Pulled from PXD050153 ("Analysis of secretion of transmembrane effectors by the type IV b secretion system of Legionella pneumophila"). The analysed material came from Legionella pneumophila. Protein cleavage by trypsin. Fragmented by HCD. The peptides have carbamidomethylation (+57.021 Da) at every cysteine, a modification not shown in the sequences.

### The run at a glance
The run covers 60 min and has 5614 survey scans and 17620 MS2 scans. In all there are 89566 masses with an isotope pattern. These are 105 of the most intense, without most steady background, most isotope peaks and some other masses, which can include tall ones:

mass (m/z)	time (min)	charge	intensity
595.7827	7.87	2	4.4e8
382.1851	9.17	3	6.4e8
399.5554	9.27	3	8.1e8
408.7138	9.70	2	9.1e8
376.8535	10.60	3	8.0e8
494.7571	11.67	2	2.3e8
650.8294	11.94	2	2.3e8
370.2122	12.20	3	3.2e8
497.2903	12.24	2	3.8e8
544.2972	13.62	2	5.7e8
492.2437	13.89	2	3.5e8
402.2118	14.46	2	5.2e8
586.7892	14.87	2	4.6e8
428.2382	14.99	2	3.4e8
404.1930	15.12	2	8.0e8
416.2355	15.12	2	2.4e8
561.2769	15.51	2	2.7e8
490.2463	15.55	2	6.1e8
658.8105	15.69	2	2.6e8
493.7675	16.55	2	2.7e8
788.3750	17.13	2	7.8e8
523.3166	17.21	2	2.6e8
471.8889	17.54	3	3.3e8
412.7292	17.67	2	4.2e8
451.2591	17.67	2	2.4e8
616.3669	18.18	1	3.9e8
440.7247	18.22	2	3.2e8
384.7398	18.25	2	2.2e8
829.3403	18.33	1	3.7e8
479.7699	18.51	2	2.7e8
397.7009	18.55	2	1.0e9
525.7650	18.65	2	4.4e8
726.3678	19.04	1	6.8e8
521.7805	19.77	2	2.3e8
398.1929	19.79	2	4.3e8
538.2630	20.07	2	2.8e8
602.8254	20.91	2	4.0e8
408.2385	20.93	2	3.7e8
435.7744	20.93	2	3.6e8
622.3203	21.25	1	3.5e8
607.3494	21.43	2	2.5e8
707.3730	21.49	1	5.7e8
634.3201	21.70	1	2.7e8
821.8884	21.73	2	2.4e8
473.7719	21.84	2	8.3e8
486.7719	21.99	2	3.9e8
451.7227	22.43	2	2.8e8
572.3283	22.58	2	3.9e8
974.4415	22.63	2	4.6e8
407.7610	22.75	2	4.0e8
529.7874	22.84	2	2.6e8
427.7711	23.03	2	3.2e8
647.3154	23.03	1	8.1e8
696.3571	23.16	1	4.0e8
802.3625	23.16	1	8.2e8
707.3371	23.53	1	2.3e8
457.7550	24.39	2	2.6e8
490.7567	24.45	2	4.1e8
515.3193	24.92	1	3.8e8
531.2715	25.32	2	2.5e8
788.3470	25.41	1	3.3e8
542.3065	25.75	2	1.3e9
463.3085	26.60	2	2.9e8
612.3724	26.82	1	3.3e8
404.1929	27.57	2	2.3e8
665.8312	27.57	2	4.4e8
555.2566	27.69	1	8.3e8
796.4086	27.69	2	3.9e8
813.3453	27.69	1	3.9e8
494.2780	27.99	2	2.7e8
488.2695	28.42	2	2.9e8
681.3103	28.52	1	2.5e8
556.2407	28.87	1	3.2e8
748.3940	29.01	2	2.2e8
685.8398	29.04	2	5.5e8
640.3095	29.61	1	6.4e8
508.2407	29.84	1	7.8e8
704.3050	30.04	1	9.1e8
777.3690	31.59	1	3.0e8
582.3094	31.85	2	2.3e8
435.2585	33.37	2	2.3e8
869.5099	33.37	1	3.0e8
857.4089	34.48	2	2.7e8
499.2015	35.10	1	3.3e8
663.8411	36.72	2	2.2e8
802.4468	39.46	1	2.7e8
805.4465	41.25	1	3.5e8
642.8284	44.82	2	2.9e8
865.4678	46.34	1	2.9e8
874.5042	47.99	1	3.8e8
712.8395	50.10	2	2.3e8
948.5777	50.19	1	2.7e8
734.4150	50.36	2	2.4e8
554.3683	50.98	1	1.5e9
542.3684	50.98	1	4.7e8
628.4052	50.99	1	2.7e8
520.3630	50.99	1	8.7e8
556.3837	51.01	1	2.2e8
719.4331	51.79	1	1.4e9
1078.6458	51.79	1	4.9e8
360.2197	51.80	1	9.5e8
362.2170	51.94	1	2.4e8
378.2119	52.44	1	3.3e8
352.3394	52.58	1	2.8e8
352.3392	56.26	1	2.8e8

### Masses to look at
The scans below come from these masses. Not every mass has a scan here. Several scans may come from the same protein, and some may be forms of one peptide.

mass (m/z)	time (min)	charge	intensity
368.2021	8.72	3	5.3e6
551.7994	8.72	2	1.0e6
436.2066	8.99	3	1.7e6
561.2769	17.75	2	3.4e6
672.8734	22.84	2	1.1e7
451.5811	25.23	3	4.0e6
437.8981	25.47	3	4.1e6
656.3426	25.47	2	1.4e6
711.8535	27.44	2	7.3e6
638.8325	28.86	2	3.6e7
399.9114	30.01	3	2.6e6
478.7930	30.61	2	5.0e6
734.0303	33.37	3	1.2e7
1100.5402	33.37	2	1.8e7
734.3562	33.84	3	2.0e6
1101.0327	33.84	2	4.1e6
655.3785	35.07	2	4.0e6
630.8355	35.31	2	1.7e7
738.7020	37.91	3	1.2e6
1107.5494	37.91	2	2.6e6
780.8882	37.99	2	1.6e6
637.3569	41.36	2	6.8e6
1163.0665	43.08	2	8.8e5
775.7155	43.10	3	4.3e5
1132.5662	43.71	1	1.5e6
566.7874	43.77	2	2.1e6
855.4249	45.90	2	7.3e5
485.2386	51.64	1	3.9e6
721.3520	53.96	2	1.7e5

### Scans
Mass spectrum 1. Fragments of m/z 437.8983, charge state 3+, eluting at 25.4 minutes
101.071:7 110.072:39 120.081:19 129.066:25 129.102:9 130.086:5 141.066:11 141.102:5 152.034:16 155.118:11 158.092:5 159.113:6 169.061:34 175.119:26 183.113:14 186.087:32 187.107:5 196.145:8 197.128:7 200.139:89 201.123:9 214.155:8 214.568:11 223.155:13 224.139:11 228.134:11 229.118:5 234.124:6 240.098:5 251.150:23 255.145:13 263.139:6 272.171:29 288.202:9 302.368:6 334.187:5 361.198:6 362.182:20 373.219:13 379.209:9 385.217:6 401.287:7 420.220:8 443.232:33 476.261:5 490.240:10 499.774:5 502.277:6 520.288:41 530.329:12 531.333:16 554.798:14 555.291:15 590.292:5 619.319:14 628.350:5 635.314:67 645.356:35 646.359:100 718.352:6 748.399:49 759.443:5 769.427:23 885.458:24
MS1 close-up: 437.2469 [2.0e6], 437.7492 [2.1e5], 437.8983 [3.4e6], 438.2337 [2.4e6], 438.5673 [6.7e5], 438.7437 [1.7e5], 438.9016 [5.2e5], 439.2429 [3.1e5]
Candidates:
  GQQLHIDFTPR - 0.99
Protein: DUF853 family protein (JBJ86_06620, A0AAN5PG68)
Identified fragments: 175.119 -> y1 +R | 272.171 -> y2 +P | 373.219 -> y3 +T | 520.288 -> y4 +F | 635.314 -> y5 +D | 748.399 -> y6 +I | 885.458 -> y7 +H | 443.232 -> y7++ | 499.774 -> y8++ +L | 186.087 -> b2 +GQ | 255.145 -> y2-NH3 | 502.277 -> y4-H2O | 554.798 -> y9-H2O++ | 555.291 -> y9-NH3++ | 619.319 -> y10-NH3++ | 169.061 -> b2-NH3 | 158.092 -> a2 | 201.123 -> internal ID-CO | 223.155 -> internal LH-CO | 229.118 -> internal ID | 251.150 -> internal LH | 379.209 -> internal QLH | 101.071 -> imm Q | 110.072 -> imm H | 120.081 -> imm F

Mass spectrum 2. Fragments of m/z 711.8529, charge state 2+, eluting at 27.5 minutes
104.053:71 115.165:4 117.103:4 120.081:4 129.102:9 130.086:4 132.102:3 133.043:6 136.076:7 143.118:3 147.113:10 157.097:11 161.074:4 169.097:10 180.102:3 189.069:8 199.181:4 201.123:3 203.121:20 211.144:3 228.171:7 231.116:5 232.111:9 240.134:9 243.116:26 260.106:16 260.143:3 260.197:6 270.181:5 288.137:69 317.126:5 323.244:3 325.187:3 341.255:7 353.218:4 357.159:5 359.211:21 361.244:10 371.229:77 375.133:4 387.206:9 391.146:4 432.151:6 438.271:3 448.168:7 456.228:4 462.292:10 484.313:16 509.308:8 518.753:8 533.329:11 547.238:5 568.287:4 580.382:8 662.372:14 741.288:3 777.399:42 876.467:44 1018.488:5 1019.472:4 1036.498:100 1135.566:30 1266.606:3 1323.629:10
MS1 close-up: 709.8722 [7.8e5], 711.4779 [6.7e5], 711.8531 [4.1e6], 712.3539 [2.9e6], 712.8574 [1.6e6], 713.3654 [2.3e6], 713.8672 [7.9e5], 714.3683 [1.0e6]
Candidates:
  VGMVCVDEATTLK - 0.99
Protein: Large ribosomal subunit protein uL22 (rplV, Q5ZYN8)
Identified fragments: 147.113 -> y1 +K | 260.197 -> y2 +L | 361.244 -> y3 +T | 462.292 -> y4 +T | 533.329 -> y5 +A | 662.372 -> y6 +E | 777.399 -> y7 +D | 876.467 -> y8 +V | 1036.498 -> y9 +C | 518.753 -> y9++ | 1135.566 -> y10 +V | 568.287 -> y10++ | 1266.606 -> y11 +M | 1323.629 -> y12 +G | 157.097 -> b2 +VG | 288.137 -> b3 +M | 387.206 -> b4 +V | 547.238 -> b5 +C | 130.086 -> y1-NH3 | 1018.488 -> y9-H2O | 1019.472 -> y9-NH3 | 129.102 -> a2 | 260.143 -> a3 | 359.211 -> a4 | 161.074 -> internal GM-CO | 189.069 -> internal GM | 203.121 -> internal MV-CO | 231.116 -> internal MV | 232.111 -> internal VC-CO | 260.106 -> internal VC | 375.133 -> internal CVD | 391.146 -> internal MVC | 448.168 -> internal GMVC | 104.053 -> imm M | 133.043 -> imm C(cam)

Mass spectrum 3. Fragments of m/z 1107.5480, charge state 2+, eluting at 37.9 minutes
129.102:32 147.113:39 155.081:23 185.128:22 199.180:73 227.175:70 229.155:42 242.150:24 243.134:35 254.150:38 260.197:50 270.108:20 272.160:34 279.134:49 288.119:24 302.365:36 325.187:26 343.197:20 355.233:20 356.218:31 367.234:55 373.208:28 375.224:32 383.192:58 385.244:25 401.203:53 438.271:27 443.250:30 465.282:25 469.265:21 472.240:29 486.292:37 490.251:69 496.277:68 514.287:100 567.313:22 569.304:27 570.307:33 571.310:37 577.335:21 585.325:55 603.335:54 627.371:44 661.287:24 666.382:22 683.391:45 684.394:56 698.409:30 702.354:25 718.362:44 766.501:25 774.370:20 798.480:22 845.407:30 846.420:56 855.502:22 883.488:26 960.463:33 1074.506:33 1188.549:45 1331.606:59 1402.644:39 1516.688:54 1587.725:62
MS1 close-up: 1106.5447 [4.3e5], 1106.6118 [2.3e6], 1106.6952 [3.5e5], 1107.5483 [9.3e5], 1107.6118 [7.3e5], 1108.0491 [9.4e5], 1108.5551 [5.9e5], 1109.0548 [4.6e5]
Candidates:
  LLESAIANAE[Methyl]NNNGADIDDLK - 0.90
Protein: Large ribosomal subunit protein uL22 (rplV, Q5ZYN8)
Identified fragments: 147.113 -> y1 +K | 260.197 -> y2 +L | 375.224 -> y3 +D | 490.251 -> y4 +D | 603.335 -> y5 +I | 718.362 -> y6 +D | 846.420 -> y8 +GA | 960.463 -> y9 +N | 1074.506 -> y10 +N | 1188.549 -> y11 +N | 1331.606 -> y12 +E[Methyl] | 1402.644 -> y13 +A | 1516.688 -> y14 +N | 1587.725 -> y15 +A | 227.175 -> b2 +LL | 356.218 -> b3 +E | 443.250 -> b4 +S | 514.287 -> b5 +A | 627.371 -> b6 +I | 698.409 -> b7 +A | 883.488 -> b9 +NA | 129.102 -> y1-H2O | 472.240 -> y4-H2O | 585.325 -> y5-H2O | 496.277 -> b5-H2O | 199.180 -> a2 | 486.292 -> a5 | 185.128 -> internal AI | 243.134 -> internal LE | 254.150 -> internal SAI-H2O | 270.108 -> internal ESA-H2O | 272.160 -> internal SAI | 288.119 -> internal ESA | 343.197 -> internal SAIA | 401.203 -> internal LESA

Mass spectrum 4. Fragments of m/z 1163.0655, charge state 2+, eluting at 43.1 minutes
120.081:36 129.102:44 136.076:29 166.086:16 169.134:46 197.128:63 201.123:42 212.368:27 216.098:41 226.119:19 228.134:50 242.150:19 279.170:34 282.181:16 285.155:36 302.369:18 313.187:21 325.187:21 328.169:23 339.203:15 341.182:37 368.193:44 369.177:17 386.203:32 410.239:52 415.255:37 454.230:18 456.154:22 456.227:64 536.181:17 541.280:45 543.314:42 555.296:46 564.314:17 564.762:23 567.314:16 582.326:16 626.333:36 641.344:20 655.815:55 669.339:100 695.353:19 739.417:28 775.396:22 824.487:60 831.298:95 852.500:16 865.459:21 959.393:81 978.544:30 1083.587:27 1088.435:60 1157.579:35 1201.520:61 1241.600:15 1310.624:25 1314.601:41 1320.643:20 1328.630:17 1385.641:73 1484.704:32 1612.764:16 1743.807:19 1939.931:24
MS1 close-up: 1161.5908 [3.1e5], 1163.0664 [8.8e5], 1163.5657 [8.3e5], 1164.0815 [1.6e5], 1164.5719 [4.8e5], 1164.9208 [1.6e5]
Candidates:
  LNGTPVMQVALLEKPDYCNY - 0.99
Protein: LssZ protein (lssZ, Q83XK9)
Identified fragments: 456.154 -> y3 +CNY | 831.298 -> y6 +PDY | 959.393 -> y7 +K | 1088.435 -> y8 +E | 1201.520 -> y9 +L | 1314.601 -> y10 +L | 1385.641 -> y11 +A | 1484.704 -> y12 +V | 1612.764 -> y13 +Q | 1743.807 -> y14 +M | 1939.931 -> y16 +PV | 228.134 -> b2 +LN | 285.155 -> b3 +G | 386.203 -> b4 +T | 582.326 -> b6 +PV | 368.193 -> b4-H2O | 369.177 -> b4-NH3 | 564.314 -> b6-H2O | 695.353 -> b7-H2O | 328.169 -> internal PVM | 341.182 -> internal KPD | 456.227 -> internal PVMQ | 536.181 -> internal PDYC | 555.296 -> internal PVMQV | 626.333 -> internal PVMQVA | 136.076 -> imm Y

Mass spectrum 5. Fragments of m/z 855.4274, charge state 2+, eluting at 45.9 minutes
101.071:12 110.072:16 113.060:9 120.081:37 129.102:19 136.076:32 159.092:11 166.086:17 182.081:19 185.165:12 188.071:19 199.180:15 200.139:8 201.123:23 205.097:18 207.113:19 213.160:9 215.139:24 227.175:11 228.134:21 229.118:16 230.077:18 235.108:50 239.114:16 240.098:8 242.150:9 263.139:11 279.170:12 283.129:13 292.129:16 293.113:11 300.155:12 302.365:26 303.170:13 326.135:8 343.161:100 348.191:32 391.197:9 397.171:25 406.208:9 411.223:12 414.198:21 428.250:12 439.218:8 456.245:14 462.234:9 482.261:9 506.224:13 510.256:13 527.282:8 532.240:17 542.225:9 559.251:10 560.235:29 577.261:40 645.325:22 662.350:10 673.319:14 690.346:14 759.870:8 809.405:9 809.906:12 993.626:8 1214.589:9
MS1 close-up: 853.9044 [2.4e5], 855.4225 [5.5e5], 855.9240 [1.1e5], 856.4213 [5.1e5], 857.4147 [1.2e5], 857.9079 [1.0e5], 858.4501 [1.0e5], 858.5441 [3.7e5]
Candidates: unassigned

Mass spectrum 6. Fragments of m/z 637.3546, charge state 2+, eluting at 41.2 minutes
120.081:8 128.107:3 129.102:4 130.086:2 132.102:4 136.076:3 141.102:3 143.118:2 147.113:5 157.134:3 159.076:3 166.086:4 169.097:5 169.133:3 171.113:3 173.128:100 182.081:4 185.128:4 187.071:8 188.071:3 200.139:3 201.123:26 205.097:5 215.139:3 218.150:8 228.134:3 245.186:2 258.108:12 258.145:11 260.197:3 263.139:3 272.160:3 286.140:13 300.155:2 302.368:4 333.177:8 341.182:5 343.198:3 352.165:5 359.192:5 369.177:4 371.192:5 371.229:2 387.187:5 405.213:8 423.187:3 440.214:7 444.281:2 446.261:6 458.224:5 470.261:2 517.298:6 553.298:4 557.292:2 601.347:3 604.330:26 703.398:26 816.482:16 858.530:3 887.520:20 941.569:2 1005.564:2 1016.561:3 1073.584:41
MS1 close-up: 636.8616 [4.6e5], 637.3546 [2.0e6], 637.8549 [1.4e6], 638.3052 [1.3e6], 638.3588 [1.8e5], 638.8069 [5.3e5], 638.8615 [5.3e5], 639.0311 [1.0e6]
Candidates:
  SIGEALVSALDAK - 0.99
Protein: DUF853 family protein (JBJ86_06620, A0AAN5PG68)
Identified fragments: 147.113 -> y1 +K | 218.150 -> y2 +A | 333.177 -> y3 +D | 446.261 -> y4 +L | 517.298 -> y5 +A | 604.330 -> y6 +S | 703.398 -> y7 +V | 816.482 -> y8 +L | 887.520 -> y9 +A | 1016.561 -> y10 +E | 1073.584 -> y11 +G | 201.123 -> b2 +SI | 258.145 -> b3 +G | 387.187 -> b4 +E | 458.224 -> b5 +A | 129.102 -> y1-H2O | 130.086 -> y1-NH3 | 200.139 -> y2-H2O | 343.198 -> y7-H2O++ | 369.177 -> b4-H2O | 440.214 -> b5-H2O | 553.298 -> b6-H2O | 173.128 -> a2 | 359.192 -> a4 | 143.118 -> internal IG-CO | 157.134 -> internal AL-CO | 159.076 -> internal SA | 171.113 -> internal IG | 185.128 -> internal AL | 187.071 -> internal GE | 258.108 -> internal GEA | 272.160 -> internal SAL | 300.155 -> internal IGE | 371.192 -> internal IGEA | 371.229 -> internal ALVS

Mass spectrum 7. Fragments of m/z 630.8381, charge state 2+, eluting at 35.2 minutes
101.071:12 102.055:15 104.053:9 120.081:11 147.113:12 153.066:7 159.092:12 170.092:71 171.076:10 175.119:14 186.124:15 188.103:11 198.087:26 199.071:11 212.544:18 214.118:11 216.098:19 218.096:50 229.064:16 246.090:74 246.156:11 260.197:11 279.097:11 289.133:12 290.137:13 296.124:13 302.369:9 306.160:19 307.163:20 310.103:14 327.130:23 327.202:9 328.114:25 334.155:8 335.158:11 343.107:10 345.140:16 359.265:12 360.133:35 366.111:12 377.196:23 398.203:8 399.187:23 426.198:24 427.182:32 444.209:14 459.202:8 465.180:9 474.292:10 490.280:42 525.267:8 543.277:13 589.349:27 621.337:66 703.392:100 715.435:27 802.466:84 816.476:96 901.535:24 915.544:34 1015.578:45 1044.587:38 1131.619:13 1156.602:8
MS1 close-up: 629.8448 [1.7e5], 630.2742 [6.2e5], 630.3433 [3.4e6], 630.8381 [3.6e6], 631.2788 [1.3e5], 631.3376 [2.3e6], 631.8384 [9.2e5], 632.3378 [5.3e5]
Candidates:
  NMNVSGALDVLK - 0.99
Protein: Large ribosomal subunit protein uL22 (rplV, Q5ZYN8)
Identified fragments: 147.113 -> y1 +K | 260.197 -> y2 +L | 359.265 -> y3 +V | 474.292 -> y4 +D | 715.435 -> y7 +GAL | 802.466 -> y8 +S | 901.535 -> y9 +V | 1015.578 -> y10 +N | 246.090 -> b2 +NM | 360.133 -> b3 +N | 459.202 -> b4 +V | 229.064 -> b2-NH3 | 343.107 -> b3-NH3 | 218.096 -> a2 | 198.087 -> internal SGA-H2O | 216.098 -> internal SGA | 104.053 -> imm M

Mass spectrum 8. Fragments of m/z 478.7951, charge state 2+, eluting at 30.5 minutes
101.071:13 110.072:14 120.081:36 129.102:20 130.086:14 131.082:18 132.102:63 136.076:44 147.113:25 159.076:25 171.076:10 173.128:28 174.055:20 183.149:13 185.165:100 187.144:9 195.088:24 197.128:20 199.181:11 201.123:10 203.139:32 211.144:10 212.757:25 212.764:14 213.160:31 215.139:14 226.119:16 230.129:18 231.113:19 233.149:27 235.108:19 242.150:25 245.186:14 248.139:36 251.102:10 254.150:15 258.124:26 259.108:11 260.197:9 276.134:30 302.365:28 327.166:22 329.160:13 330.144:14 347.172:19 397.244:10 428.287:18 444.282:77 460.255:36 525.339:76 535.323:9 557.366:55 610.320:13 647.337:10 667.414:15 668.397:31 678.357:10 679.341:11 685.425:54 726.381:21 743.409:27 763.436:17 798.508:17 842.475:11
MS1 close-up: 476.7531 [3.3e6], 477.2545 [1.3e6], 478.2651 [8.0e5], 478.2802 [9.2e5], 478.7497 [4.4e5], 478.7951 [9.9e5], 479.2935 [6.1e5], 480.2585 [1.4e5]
Candidates:
  ASIQLPSLK - 0.99
Protein: DUF853 family protein (JBJ86_06620, A0AAN5PG68)
Identified fragments: 147.113 -> y1 +K | 260.197 -> y2 +L | 444.282 -> y4 +PS | 557.366 -> y5 +L | 685.425 -> y6 +Q | 798.508 -> y7 +I | 159.076 -> b2 +AS | 129.102 -> y1-H2O | 130.086 -> y1-NH3 | 667.414 -> y6-H2O | 668.397 -> y6-NH3 | 254.150 -> b3-H2O | 131.082 -> a2 | 101.071 -> imm Q

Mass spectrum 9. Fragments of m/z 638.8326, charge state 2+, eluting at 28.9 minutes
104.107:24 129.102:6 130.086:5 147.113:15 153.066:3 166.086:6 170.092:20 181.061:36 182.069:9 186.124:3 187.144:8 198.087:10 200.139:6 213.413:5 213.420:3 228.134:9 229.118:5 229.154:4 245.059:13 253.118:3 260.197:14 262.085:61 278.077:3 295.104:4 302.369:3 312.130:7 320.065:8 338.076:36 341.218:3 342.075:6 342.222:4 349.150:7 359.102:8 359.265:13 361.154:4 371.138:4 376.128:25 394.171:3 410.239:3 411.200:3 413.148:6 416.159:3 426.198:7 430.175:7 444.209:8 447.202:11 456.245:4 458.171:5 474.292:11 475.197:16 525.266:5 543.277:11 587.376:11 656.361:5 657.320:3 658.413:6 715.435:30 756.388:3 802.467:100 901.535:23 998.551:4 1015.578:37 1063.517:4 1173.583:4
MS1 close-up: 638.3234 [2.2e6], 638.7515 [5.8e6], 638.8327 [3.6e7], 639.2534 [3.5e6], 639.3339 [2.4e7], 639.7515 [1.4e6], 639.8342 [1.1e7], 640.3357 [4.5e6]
Relative to scan 7, the neutral mass is about 15.99 Da heavier. Shared peaks include scan 7's y1, y2, y3, y4, y7, y8, y9 and y10. Moved by the same mass: that scan's b2 to 262.085, b3 to 376.128, b4 to 475.197.
Candidates:
  NM[Oxidation]NVSGALDVLK - 0.99
Protein: Large ribosomal subunit protein uL22 (rplV, Q5ZYN8)
Identified fragments: 147.113 -> y1 +K | 260.197 -> y2 +L | 359.265 -> y3 +V | 474.292 -> y4 +D | 587.376 -> y5 +L | 658.413 -> y6 +A | 715.435 -> y7 +G | 802.467 -> y8 +S | 901.535 -> y9 +V | 1015.578 -> y10 +N | 262.085 -> b2 +NM[Oxidation] | 376.128 -> b3 +N | 475.197 -> b4 +V | 129.102 -> y1-H2O | 130.086 -> y1-NH3 | 998.551 -> y10-NH3 | 198.087 -> b2-CH4SO | 245.059 -> b2-NH3 | 312.130 -> b3-CH4SO | 359.102 -> b3-NH3 | 411.200 -> b4-CH4SO | 458.171 -> b4-NH3 | 447.202 -> a4 | 229.118 -> internal LD | 361.154 -> internal M[Oxidation]NV

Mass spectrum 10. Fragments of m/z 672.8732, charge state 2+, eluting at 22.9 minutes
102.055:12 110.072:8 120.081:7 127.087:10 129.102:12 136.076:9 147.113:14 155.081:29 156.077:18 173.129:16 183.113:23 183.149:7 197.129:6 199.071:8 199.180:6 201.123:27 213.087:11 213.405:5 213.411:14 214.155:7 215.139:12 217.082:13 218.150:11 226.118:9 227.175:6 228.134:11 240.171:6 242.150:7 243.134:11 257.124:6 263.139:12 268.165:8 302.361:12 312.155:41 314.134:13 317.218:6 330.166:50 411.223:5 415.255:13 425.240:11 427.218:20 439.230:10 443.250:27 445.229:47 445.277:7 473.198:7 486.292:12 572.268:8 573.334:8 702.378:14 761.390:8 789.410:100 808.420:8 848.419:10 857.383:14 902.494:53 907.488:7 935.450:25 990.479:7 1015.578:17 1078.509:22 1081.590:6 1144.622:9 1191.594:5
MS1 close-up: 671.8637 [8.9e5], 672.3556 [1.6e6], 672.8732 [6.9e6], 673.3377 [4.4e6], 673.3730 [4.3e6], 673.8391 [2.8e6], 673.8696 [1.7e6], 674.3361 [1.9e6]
Candidates:
  LSELISEQQVAK - 0.99
Protein: DUF853 family protein (JBJ86_06620, A0AAN5PG68)
Identified fragments: 147.113 -> y1 +K | 218.150 -> y2 +A | 317.218 -> y3 +V | 445.277 -> y4 +Q | 573.334 -> y5 +Q | 702.378 -> y6 +E | 789.410 -> y7 +S | 902.494 -> y8 +I | 1015.578 -> y9 +L | 1144.622 -> y10 +E | 201.123 -> b2 +LS | 330.166 -> b3 +E | 443.250 -> b4 +L | 129.102 -> y1-H2O | 183.113 -> b2-H2O | 312.155 -> b3-H2O | 425.240 -> b4-H2O | 173.129 -> a2 | 415.255 -> a4 | 199.071 -> internal SE-H2O | 199.180 -> internal LI-CO | 215.139 -> internal EL-CO | 217.082 -> internal SE | 227.175 -> internal LI | 228.134 -> internal QV | 243.134 -> internal EL | 257.124 -> internal QQ | 473.198 -> internal SEQQ | 102.055 -> imm E

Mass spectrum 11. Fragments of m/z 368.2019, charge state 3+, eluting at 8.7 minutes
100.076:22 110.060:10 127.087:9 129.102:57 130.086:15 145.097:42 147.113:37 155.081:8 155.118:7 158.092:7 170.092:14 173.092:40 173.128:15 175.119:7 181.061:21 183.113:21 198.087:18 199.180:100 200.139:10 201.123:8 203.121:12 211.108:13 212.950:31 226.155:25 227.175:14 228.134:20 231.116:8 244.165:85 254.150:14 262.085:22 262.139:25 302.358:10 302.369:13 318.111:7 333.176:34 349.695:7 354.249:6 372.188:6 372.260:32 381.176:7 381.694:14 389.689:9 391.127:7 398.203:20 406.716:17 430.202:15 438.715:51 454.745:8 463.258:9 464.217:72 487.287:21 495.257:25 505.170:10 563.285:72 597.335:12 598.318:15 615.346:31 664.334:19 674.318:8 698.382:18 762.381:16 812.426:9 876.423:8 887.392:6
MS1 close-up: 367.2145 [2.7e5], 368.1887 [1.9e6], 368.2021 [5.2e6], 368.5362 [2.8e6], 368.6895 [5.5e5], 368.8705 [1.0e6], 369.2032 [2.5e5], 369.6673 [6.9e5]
Candidates:
  LLNM[Oxidation]QDKPK - 0.99
Protein: DUF853 family protein (JBJ86_06620, A0AAN5PG68)
Identified fragments: 147.113 -> y1 +K | 244.165 -> y2 +P | 372.260 -> y3 +K | 487.287 -> y4 +D | 615.346 -> y5 +Q | 762.381 -> y6 +M[Oxidation] | 381.694 -> y6++ | 876.423 -> y7 +N | 438.715 -> y7++ | 495.257 -> y8++ +L | 227.175 -> b2 +LL | 129.102 -> y1-H2O | 130.086 -> y1-NH3 | 226.155 -> y2-H2O | 354.249 -> y3-H2O | 597.335 -> y5-H2O | 598.318 -> y5-NH3 | 698.382 -> y6-CH4SO | 349.695 -> y6-CH4SO++ | 812.426 -> y7-CH4SO | 406.716 -> y7-CH4SO++ | 430.202 -> y7-NH3++ | 463.258 -> y8-CH4SO++ | 199.180 -> a2 | 372.188 -> internal QDK | 391.127 -> internal M[Oxidation]QD | 505.170 -> internal NM[Oxidation]QD

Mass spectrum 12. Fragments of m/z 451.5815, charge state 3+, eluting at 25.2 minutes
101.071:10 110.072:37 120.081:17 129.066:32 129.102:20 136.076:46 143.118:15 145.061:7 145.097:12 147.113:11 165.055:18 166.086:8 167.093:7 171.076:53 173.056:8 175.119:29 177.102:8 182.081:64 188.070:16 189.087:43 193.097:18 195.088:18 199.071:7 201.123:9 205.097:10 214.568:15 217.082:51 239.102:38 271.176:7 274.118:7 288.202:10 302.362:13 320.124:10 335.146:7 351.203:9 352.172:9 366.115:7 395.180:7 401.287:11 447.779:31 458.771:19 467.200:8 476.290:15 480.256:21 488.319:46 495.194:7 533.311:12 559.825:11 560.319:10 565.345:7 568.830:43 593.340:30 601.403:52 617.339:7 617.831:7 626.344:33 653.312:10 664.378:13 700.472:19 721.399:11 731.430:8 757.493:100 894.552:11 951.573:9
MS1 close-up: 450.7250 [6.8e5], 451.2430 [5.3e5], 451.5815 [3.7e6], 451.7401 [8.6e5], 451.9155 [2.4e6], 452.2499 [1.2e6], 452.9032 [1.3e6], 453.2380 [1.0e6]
Candidates:
  TDANGHGVISILR - 0.99
Protein: DUF853 family protein (JBJ86_06620, A0AAN5PG68)
Identified fragments: 175.119 -> y1 +R | 288.202 -> y2 +L | 401.287 -> y3 +I | 488.319 -> y4 +S | 601.403 -> y5 +I | 700.472 -> y6 +V | 757.493 -> y7 +G | 894.552 -> y8 +H | 447.779 -> y8++ | 951.573 -> y9 +G | 476.290 -> y9++ | 533.311 -> y10++ +N | 568.830 -> y11++ +A | 626.344 -> y12++ +D | 217.082 -> b2 +TD | 271.176 -> y2-NH3 | 559.825 -> y11-H2O++ | 560.319 -> y11-NH3++ | 617.339 -> y12-H2O++ | 617.831 -> y12-NH3++ | 199.071 -> b2-H2O | 189.087 -> a2 | 167.093 -> internal GH-CO | 195.088 -> internal GH | 201.123 -> internal IS | 110.072 -> imm H

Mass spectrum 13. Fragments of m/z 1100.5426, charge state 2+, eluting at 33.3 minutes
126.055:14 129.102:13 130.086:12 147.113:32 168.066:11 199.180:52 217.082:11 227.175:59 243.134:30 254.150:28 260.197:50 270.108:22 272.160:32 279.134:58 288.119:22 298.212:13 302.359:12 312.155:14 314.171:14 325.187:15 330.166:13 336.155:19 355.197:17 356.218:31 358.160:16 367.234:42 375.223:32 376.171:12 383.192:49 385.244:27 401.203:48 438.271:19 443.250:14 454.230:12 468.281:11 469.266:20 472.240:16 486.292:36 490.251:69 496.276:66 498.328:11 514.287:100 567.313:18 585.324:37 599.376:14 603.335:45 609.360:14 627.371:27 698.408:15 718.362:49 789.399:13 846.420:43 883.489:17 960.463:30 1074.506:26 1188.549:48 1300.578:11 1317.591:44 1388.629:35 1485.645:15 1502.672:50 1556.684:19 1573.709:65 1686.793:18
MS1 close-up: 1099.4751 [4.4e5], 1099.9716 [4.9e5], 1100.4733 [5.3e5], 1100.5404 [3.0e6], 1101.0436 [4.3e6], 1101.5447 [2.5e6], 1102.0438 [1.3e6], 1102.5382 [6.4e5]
Compared with scan 3, this peptide measures about 14.01 Da lighter. Recurring here: scan 3's y3, y4, y5, y6, y8, y9, y10 and y11. Moved by the same mass: that scan's y12 to 1317.591, y13 to 1388.629, y14 to 1502.672, y15 to 1573.709.
Candidates:
  LLESAIANAENNNGADIDDLK - 0.99
Protein: Large ribosomal subunit protein uL22 (rplV, Q5ZYN8)
Identified fragments: 147.113 -> y1 +K | 260.197 -> y2 +L | 375.223 -> y3 +D | 490.251 -> y4 +D | 603.335 -> y5 +I | 718.362 -> y6 +D | 789.399 -> y7 +A | 846.420 -> y8 +G | 960.463 -> y9 +N | 1074.506 -> y10 +N | 1188.549 -> y11 +N | 1317.591 -> y12 +E | 1388.629 -> y13 +A | 1502.672 -> y14 +N | 1573.709 -> y15 +A | 1686.793 -> y16 +I | 227.175 -> b2 +LL | 356.218 -> b3 +E | 443.250 -> b4 +S | 514.287 -> b5 +A | 627.371 -> b6 +I | 698.408 -> b7 +A | 883.489 -> b9 +NA | 129.102 -> y1-H2O | 130.086 -> y1-NH3 | 472.240 -> y4-H2O | 585.324 -> y5-H2O | 1485.645 -> y14-NH3 | 1556.684 -> y15-NH3 | 496.276 -> b5-H2O | 609.360 -> b6-H2O | 199.180 -> a2 | 486.292 -> a5 | 599.376 -> a6 | 217.082 -> internal ES | 243.134 -> internal LE | 254.150 -> internal SAI-H2O | 270.108 -> internal ESA-H2O | 272.160 -> internal SAI | 288.119 -> internal ESA | 312.155 -> internal LES-H2O | 330.166 -> internal LES | 401.203 -> internal LESA

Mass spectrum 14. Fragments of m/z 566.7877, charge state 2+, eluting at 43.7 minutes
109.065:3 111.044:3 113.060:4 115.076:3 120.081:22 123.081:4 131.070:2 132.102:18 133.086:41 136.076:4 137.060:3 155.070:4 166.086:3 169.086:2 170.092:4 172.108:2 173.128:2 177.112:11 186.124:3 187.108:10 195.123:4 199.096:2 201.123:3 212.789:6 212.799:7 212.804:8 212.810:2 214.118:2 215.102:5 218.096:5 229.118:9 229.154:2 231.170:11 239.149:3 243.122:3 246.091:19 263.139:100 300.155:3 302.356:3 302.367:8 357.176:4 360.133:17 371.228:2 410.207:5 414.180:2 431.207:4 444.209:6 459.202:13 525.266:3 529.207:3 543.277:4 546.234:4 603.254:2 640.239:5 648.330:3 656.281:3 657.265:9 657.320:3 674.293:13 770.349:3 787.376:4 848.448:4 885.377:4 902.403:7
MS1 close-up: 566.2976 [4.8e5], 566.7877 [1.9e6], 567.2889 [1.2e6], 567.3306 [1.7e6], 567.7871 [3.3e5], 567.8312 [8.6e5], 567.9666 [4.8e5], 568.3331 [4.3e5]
Against scan 7, this peptide measures about 128.10 Da lighter. Shared peaks include scan 7's b2, b3 and b4. Moved by the same mass: scan 7's y3 to 231.170 (y2 here).
Candidates:
  NMNVSGALDVL - 0.99
Protein: Large ribosomal subunit protein uL22 (rplV, Q5ZYN8)
Identified fragments: 132.102 -> y1 +L | 231.170 -> y2 +V | 246.091 -> b2 +NM | 360.133 -> b3 +N | 459.202 -> b4 +V | 546.234 -> b5 +S | 603.254 -> b6 +G | 674.293 -> b7 +A | 787.376 -> b8 +L | 902.403 -> b9 +D | 529.207 -> b5-NH3 | 656.281 -> b7-H2O | 657.265 -> b7-NH3 | 770.349 -> b8-NH3 | 885.377 -> b9-NH3 | 218.096 -> a2 | 431.207 -> a4 | 300.155 -> internal ALD | 357.176 -> internal GALD

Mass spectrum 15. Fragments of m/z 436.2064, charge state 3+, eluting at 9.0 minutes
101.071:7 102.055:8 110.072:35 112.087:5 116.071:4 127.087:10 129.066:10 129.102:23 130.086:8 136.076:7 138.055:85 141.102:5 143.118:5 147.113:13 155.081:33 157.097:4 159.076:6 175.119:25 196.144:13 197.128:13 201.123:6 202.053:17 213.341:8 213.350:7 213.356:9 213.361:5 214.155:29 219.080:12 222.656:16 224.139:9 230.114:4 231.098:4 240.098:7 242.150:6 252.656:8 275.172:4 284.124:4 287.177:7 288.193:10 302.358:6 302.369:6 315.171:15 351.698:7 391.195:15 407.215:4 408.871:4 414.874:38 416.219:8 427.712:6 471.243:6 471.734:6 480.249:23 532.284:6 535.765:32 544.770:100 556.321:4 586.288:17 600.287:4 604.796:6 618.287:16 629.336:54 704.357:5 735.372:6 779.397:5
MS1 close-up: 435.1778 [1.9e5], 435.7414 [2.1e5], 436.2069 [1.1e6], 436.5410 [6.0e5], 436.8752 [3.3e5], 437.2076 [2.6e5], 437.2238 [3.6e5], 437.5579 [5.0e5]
Candidates:
  AM[Oxidation]EQEEELRR - 0.99
Protein: DNA polymerase III subunit alpha (dnaE, A0AAN5PIH1)
Identified fragments: 175.119 -> y1 +R | 222.656 -> y3++ +LR | 287.177 -> y4++ +E | 351.698 -> y5++ +E | 416.219 -> y6++ +E | 480.249 -> y7++ +Q | 544.770 -> y8++ +E | 618.287 -> y9++ +M[Oxidation] | 219.080 -> b2 +AM[Oxidation] | 556.321 -> y4-NH3 | 407.215 -> y6-H2O++ | 471.243 -> y7-H2O++ | 471.734 -> y7-NH3++ | 535.765 -> y8-H2O++ | 586.288 -> y9-CH4SO++ | 155.081 -> b2-CH4SO | 284.124 -> b3-CH4SO | 414.874 -> p-CH4SO+++ | 101.071 -> imm Q | 102.055 -> imm E | 112.087 -> imm R-NH3

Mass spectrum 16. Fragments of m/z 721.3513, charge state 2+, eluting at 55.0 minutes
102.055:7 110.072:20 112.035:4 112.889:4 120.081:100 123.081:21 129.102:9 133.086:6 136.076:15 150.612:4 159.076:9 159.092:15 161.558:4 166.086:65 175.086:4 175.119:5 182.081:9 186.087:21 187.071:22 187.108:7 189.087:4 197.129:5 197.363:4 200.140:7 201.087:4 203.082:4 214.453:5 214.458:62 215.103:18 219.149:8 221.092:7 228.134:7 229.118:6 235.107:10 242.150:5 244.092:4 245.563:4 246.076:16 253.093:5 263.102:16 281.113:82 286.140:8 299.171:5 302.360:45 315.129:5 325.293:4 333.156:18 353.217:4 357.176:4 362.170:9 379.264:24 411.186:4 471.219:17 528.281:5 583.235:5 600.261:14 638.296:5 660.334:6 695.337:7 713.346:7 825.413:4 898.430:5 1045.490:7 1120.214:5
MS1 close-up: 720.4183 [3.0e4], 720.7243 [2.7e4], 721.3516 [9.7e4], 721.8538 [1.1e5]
Candidates: no reliable match

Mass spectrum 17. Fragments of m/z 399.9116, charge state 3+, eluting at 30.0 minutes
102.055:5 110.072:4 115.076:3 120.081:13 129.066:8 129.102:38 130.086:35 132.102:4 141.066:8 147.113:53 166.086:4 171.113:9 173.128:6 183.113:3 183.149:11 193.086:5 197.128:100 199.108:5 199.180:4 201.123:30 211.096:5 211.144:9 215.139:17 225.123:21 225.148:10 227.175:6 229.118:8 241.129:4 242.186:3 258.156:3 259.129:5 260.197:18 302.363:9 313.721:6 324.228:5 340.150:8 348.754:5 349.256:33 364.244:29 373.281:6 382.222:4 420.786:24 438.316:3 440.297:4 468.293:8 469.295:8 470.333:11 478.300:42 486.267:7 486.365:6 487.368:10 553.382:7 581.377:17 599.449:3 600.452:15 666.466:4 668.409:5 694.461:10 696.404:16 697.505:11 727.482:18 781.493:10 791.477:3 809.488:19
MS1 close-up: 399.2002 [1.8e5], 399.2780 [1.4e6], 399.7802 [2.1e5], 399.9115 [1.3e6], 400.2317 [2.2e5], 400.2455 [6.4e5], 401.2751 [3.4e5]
Candidates:
  ELDLTRPLLK - 0.99
Protein: Membrane fusion protein (MFP) family protein (JBK99_02115, A0A378KIG8)
Identified fragments: 147.113 -> y1 +K | 260.197 -> y2 +L | 373.281 -> y3 +L | 470.333 -> y4 +P | 313.721 -> y5++ +R | 727.482 -> y6 +T | 364.244 -> y6++ | 420.786 -> y7++ +L | 478.300 -> y8++ +D | 129.102 -> y1-H2O | 130.086 -> y1-NH3 | 242.186 -> y2-H2O | 469.295 -> y8-H2O++ | 225.123 -> b2-H2O | 340.150 -> b3-H2O | 102.055 -> a1 | 215.139 -> a2 | 324.228 -> internal PLL | 468.293 -> internal LTRP | 486.267 -> internal DLTR

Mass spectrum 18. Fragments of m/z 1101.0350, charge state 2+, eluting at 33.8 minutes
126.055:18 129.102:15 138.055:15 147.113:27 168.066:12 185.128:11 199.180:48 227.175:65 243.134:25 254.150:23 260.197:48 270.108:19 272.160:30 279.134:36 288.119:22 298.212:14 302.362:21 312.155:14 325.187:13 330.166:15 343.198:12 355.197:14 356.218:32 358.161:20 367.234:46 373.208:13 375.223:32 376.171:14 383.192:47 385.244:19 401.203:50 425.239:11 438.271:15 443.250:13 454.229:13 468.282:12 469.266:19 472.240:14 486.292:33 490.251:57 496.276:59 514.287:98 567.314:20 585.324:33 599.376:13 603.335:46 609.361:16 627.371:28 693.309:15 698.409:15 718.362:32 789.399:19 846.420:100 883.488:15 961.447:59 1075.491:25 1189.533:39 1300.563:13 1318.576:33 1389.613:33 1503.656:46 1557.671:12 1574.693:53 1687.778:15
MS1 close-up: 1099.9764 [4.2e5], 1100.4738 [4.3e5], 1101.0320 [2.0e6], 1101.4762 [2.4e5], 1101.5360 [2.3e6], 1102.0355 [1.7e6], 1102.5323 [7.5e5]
Against scan 13, this peptide measures about 0.98 Da heavier. Shared peaks include that scan's y1, y2, y3, y4, y5, y6, y7 and y8. Moved by the same mass: scan 13's y9 to 961.447, y10 to 1075.491, y11 to 1189.533, y12 to 1318.576, y13 to 1389.613.
Candidates:
  LLESAIANAENNN[Deamidated]GADIDDLK - 0.99
Protein: Large ribosomal subunit protein uL22 (rplV, Q5ZYN8)
Identified fragments: 147.113 -> y1 +K | 260.197 -> y2 +L | 375.223 -> y3 +D | 490.251 -> y4 +D | 603.335 -> y5 +I | 718.362 -> y6 +D | 789.399 -> y7 +A | 846.420 -> y8 +G | 961.447 -> y9 +N[Deamidated] | 1075.491 -> y10 +N | 1189.533 -> y11 +N | 1318.576 -> y12 +E | 1389.613 -> y13 +A | 1503.656 -> y14 +N | 1574.693 -> y15 +A | 1687.778 -> y16 +I | 227.175 -> b2 +LL | 356.218 -> b3 +E | 443.250 -> b4 +S | 514.287 -> b5 +A | 627.371 -> b6 +I | 698.409 -> b7 +A | 883.488 -> b9 +NA | 129.102 -> y1-H2O | 472.240 -> y4-H2O | 585.324 -> y5-H2O | 1300.563 -> y12-H2O | 1557.671 -> y15-NH3 | 425.239 -> b4-H2O | 496.276 -> b5-H2O | 609.361 -> b6-H2O | 199.180 -> a2 | 486.292 -> a5 | 599.376 -> a6 | 185.128 -> internal AI | 243.134 -> internal LE | 254.150 -> internal SAI-H2O | 270.108 -> internal ESA-H2O | 272.160 -> internal SAI | 288.119 -> internal ESA | 312.155 -> internal LES-H2O | 330.166 -> internal LES | 343.198 -> internal SAIA | 401.203 -> internal LESA

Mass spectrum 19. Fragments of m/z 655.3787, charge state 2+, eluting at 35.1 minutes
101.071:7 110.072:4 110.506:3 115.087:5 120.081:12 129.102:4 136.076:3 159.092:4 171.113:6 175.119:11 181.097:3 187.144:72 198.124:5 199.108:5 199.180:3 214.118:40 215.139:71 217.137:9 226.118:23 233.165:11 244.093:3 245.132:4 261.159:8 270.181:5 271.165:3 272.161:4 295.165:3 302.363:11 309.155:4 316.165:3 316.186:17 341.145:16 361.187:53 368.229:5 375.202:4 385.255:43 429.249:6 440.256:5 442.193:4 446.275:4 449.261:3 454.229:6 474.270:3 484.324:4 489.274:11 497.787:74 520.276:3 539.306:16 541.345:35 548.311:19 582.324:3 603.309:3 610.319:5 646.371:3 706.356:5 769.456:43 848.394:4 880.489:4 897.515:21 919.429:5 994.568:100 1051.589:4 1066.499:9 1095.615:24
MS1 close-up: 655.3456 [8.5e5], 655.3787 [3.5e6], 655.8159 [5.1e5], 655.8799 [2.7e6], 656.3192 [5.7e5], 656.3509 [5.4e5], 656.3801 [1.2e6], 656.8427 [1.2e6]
Candidates:
  TLTPQDLGVPLR - 0.99
Protein: DUF853 family protein (JBJ86_06620, A0AAN5PG68)
Identified fragments: 175.119 -> y1 +R | 385.255 -> y3 +PL | 484.324 -> y4 +V | 541.345 -> y5 +G | 769.456 -> y7 +DL | 897.515 -> y8 +Q | 449.261 -> y8++ | 994.568 -> y9 +P | 497.787 -> y9++ | 1095.615 -> y10 +T | 548.311 -> y10++ | 215.139 -> b2 +TL | 316.186 -> b3 +T | 368.229 -> y3-NH3 | 880.489 -> y8-NH3 | 440.256 -> y8-H2O++ | 489.274 -> y9-NH3++ | 539.306 -> y10-H2O++ | 187.144 -> a2 | 646.371 -> p-H2O++ | 171.113 -> internal LG | 181.097 -> internal TP-H2O | 198.124 -> internal PQ-CO | 199.108 -> internal TP | 226.118 -> internal PQ | 244.093 -> internal QD | 270.181 -> internal LGV | 341.145 -> internal PQD | 442.193 -> internal TPQD | 454.229 -> internal PQDL | 610.319 -> internal PQDLGV | 101.071 -> imm Q

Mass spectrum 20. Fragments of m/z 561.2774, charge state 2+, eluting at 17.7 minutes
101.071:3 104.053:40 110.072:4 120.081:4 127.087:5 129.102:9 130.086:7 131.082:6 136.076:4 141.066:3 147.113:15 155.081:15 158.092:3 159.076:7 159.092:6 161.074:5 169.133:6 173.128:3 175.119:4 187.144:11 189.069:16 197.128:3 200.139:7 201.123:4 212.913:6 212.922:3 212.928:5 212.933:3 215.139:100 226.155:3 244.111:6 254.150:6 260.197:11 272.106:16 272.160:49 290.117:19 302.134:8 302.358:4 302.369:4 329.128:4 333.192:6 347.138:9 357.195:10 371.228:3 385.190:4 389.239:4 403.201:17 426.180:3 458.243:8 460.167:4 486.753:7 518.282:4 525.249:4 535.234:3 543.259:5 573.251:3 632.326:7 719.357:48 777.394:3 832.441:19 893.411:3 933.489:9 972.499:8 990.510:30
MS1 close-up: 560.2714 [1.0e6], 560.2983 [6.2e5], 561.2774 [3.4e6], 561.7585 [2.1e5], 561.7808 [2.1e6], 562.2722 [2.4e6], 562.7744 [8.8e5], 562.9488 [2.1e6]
Candidates:
  MGTLSNEELK - 0.99
Protein: DUF853 family protein (JBJ86_06620, A0AAN5PG68)
Identified fragments: 147.113 -> y1 +K | 260.197 -> y2 +L | 389.239 -> y3 +E | 518.282 -> y4 +E | 632.326 -> y5 +N | 719.357 -> y6 +S | 832.441 -> y7 +L | 933.489 -> y8 +T | 990.510 -> y9 +G | 189.069 -> b2 +MG | 290.117 -> b3 +T | 403.201 -> b4 +L | 129.102 -> y1-H2O | 130.086 -> y1-NH3 | 371.228 -> y3-H2O | 458.243 -> y8-H2O++ | 972.499 -> y9-H2O | 486.753 -> y9-H2O++ | 272.106 -> b3-H2O | 385.190 -> b4-H2O | 161.074 -> a2 | 131.082 -> internal GT-CO | 141.066 -> internal GT-H2O | 159.076 -> internal GT | 173.128 -> internal LS-CO | 187.144 -> internal TL-CO | 197.128 -> internal TL-H2O | 201.123 -> internal LS | 215.139 -> internal TL | 254.150 -> internal GTL-H2O | 272.160 -> internal GTL | 460.167 -> internal SNEE | 104.053 -> imm M

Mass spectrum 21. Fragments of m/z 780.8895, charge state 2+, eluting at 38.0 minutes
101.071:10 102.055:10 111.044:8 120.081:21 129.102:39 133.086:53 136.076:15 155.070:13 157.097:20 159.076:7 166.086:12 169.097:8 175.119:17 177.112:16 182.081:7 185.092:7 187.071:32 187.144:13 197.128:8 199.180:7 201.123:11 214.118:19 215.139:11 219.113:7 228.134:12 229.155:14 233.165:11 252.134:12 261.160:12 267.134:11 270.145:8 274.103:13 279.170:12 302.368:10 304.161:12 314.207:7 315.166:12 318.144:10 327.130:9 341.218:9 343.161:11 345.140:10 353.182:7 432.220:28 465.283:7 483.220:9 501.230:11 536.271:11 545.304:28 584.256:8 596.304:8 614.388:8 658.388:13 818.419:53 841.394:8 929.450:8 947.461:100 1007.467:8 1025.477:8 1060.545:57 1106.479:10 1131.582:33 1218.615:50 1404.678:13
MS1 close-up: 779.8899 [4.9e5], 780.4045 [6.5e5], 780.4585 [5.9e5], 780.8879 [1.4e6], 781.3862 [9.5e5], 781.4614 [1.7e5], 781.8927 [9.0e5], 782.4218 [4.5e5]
Candidates:
  GVGESAIECIIQER - 0.99
Protein: DNA polymerase III subunit alpha (dnaE, A0AAN5PIH1)
Identified fragments: 175.119 -> y1 +R | 304.161 -> y2 +E | 432.220 -> y3 +Q | 545.304 -> y4 +I | 658.388 -> y5 +I | 818.419 -> y6 +C | 947.461 -> y7 +E | 1060.545 -> y8 +I | 1131.582 -> y9 +A | 1218.615 -> y10 +S | 1404.678 -> y12 +GE | 157.097 -> b2 +GV | 214.118 -> b3 +G | 343.161 -> b4 +E | 501.230 -> b6 +SA | 929.450 -> y7-H2O | 483.220 -> b6-H2O | 596.304 -> b7-H2O | 129.102 -> a2 | 315.166 -> a4 | 159.076 -> internal SA | 187.071 -> internal GE | 274.103 -> internal GES | 345.140 -> internal GESA | 101.071 -> imm Q | 102.055 -> imm E

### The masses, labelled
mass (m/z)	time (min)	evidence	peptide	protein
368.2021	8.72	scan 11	LLNM[Oxidation]QDKPK	DUF853 family protein (A0AAN5PG68)
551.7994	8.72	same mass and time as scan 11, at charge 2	LLNM[Oxidation]QDKPK	DUF853 family protein (A0AAN5PG68)
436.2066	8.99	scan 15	AM[Oxidation]EQEEELRR	dnaE
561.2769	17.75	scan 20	MGTLSNEELK	DUF853 family protein (A0AAN5PG68)
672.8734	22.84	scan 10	LSELISEQQVAK	DUF853 family protein (A0AAN5PG68)
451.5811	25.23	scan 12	TDANGHGVISILR	DUF853 family protein (A0AAN5PG68)
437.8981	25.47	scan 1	GQQLHIDFTPR	DUF853 family protein (A0AAN5PG68)
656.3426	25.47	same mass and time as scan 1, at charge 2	GQQLHIDFTPR	DUF853 family protein (A0AAN5PG68)
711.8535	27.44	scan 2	VGMVCVDEATTLK	rplV
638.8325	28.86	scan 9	NM[Oxidation]NVSGALDVLK	rplV
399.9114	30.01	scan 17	ELDLTRPLLK	Membrane fusion protein (MFP) family protein (A0A378KIG8)
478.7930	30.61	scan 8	ASIQLPSLK	DUF853 family protein (A0AAN5PG68)
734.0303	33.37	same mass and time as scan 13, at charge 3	LLESAIANAENNNGADIDDLK	rplV
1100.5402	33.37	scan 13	LLESAIANAENNNGADIDDLK	rplV
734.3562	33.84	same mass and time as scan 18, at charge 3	LLESAIANAENNN[Deamidated]GADIDDLK	rplV
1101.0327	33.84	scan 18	LLESAIANAENNN[Deamidated]GADIDDLK	rplV
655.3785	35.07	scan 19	TLTPQDLGVPLR	DUF853 family protein (A0AAN5PG68)
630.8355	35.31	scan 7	NMNVSGALDVLK	rplV
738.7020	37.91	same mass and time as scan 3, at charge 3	LLESAIANAE[Methyl]NNNGADIDDLK	rplV
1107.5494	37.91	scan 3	LLESAIANAE[Methyl]NNNGADIDDLK	rplV
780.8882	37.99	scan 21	GVGESAIECIIQER	dnaE
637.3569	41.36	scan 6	SIGEALVSALDAK	DUF853 family protein (A0AAN5PG68)
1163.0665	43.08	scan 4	LNGTPVMQVALLEKPDYCNY	lssZ
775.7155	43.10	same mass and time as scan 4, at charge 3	LNGTPVMQVALLEKPDYCNY	lssZ
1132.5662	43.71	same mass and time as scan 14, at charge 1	NMNVSGALDVL	rplV
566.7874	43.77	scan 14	NMNVSGALDVL	rplV
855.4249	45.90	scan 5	unknown	-
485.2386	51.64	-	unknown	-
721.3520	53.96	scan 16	unknown	-

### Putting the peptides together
- Scans 1, 6, 8, 10, 11, 12, 19 and 20: 8 peptides of DUF853 family protein (JBJ86_06620, A0AAN5PG68). These scans cover residues 31-39, 120-130, 138-149, 254-275, 399-411, 429-438 and 463-474 of its 520 residues.
- Scans 2, 3, 7, 9, 13, 14 and 18: 4 peptides of Large ribosomal subunit protein uL22 (rplV, Q5ZYN8). These scans cover residues 27-38 and 51-84 of its 112 residues.
- Scans 15 and 21: 2 peptides of DNA polymerase III subunit alpha (dnaE, A0AAN5PIH1). These scans cover residues 476-485 and 837-850 of its 1148 residues.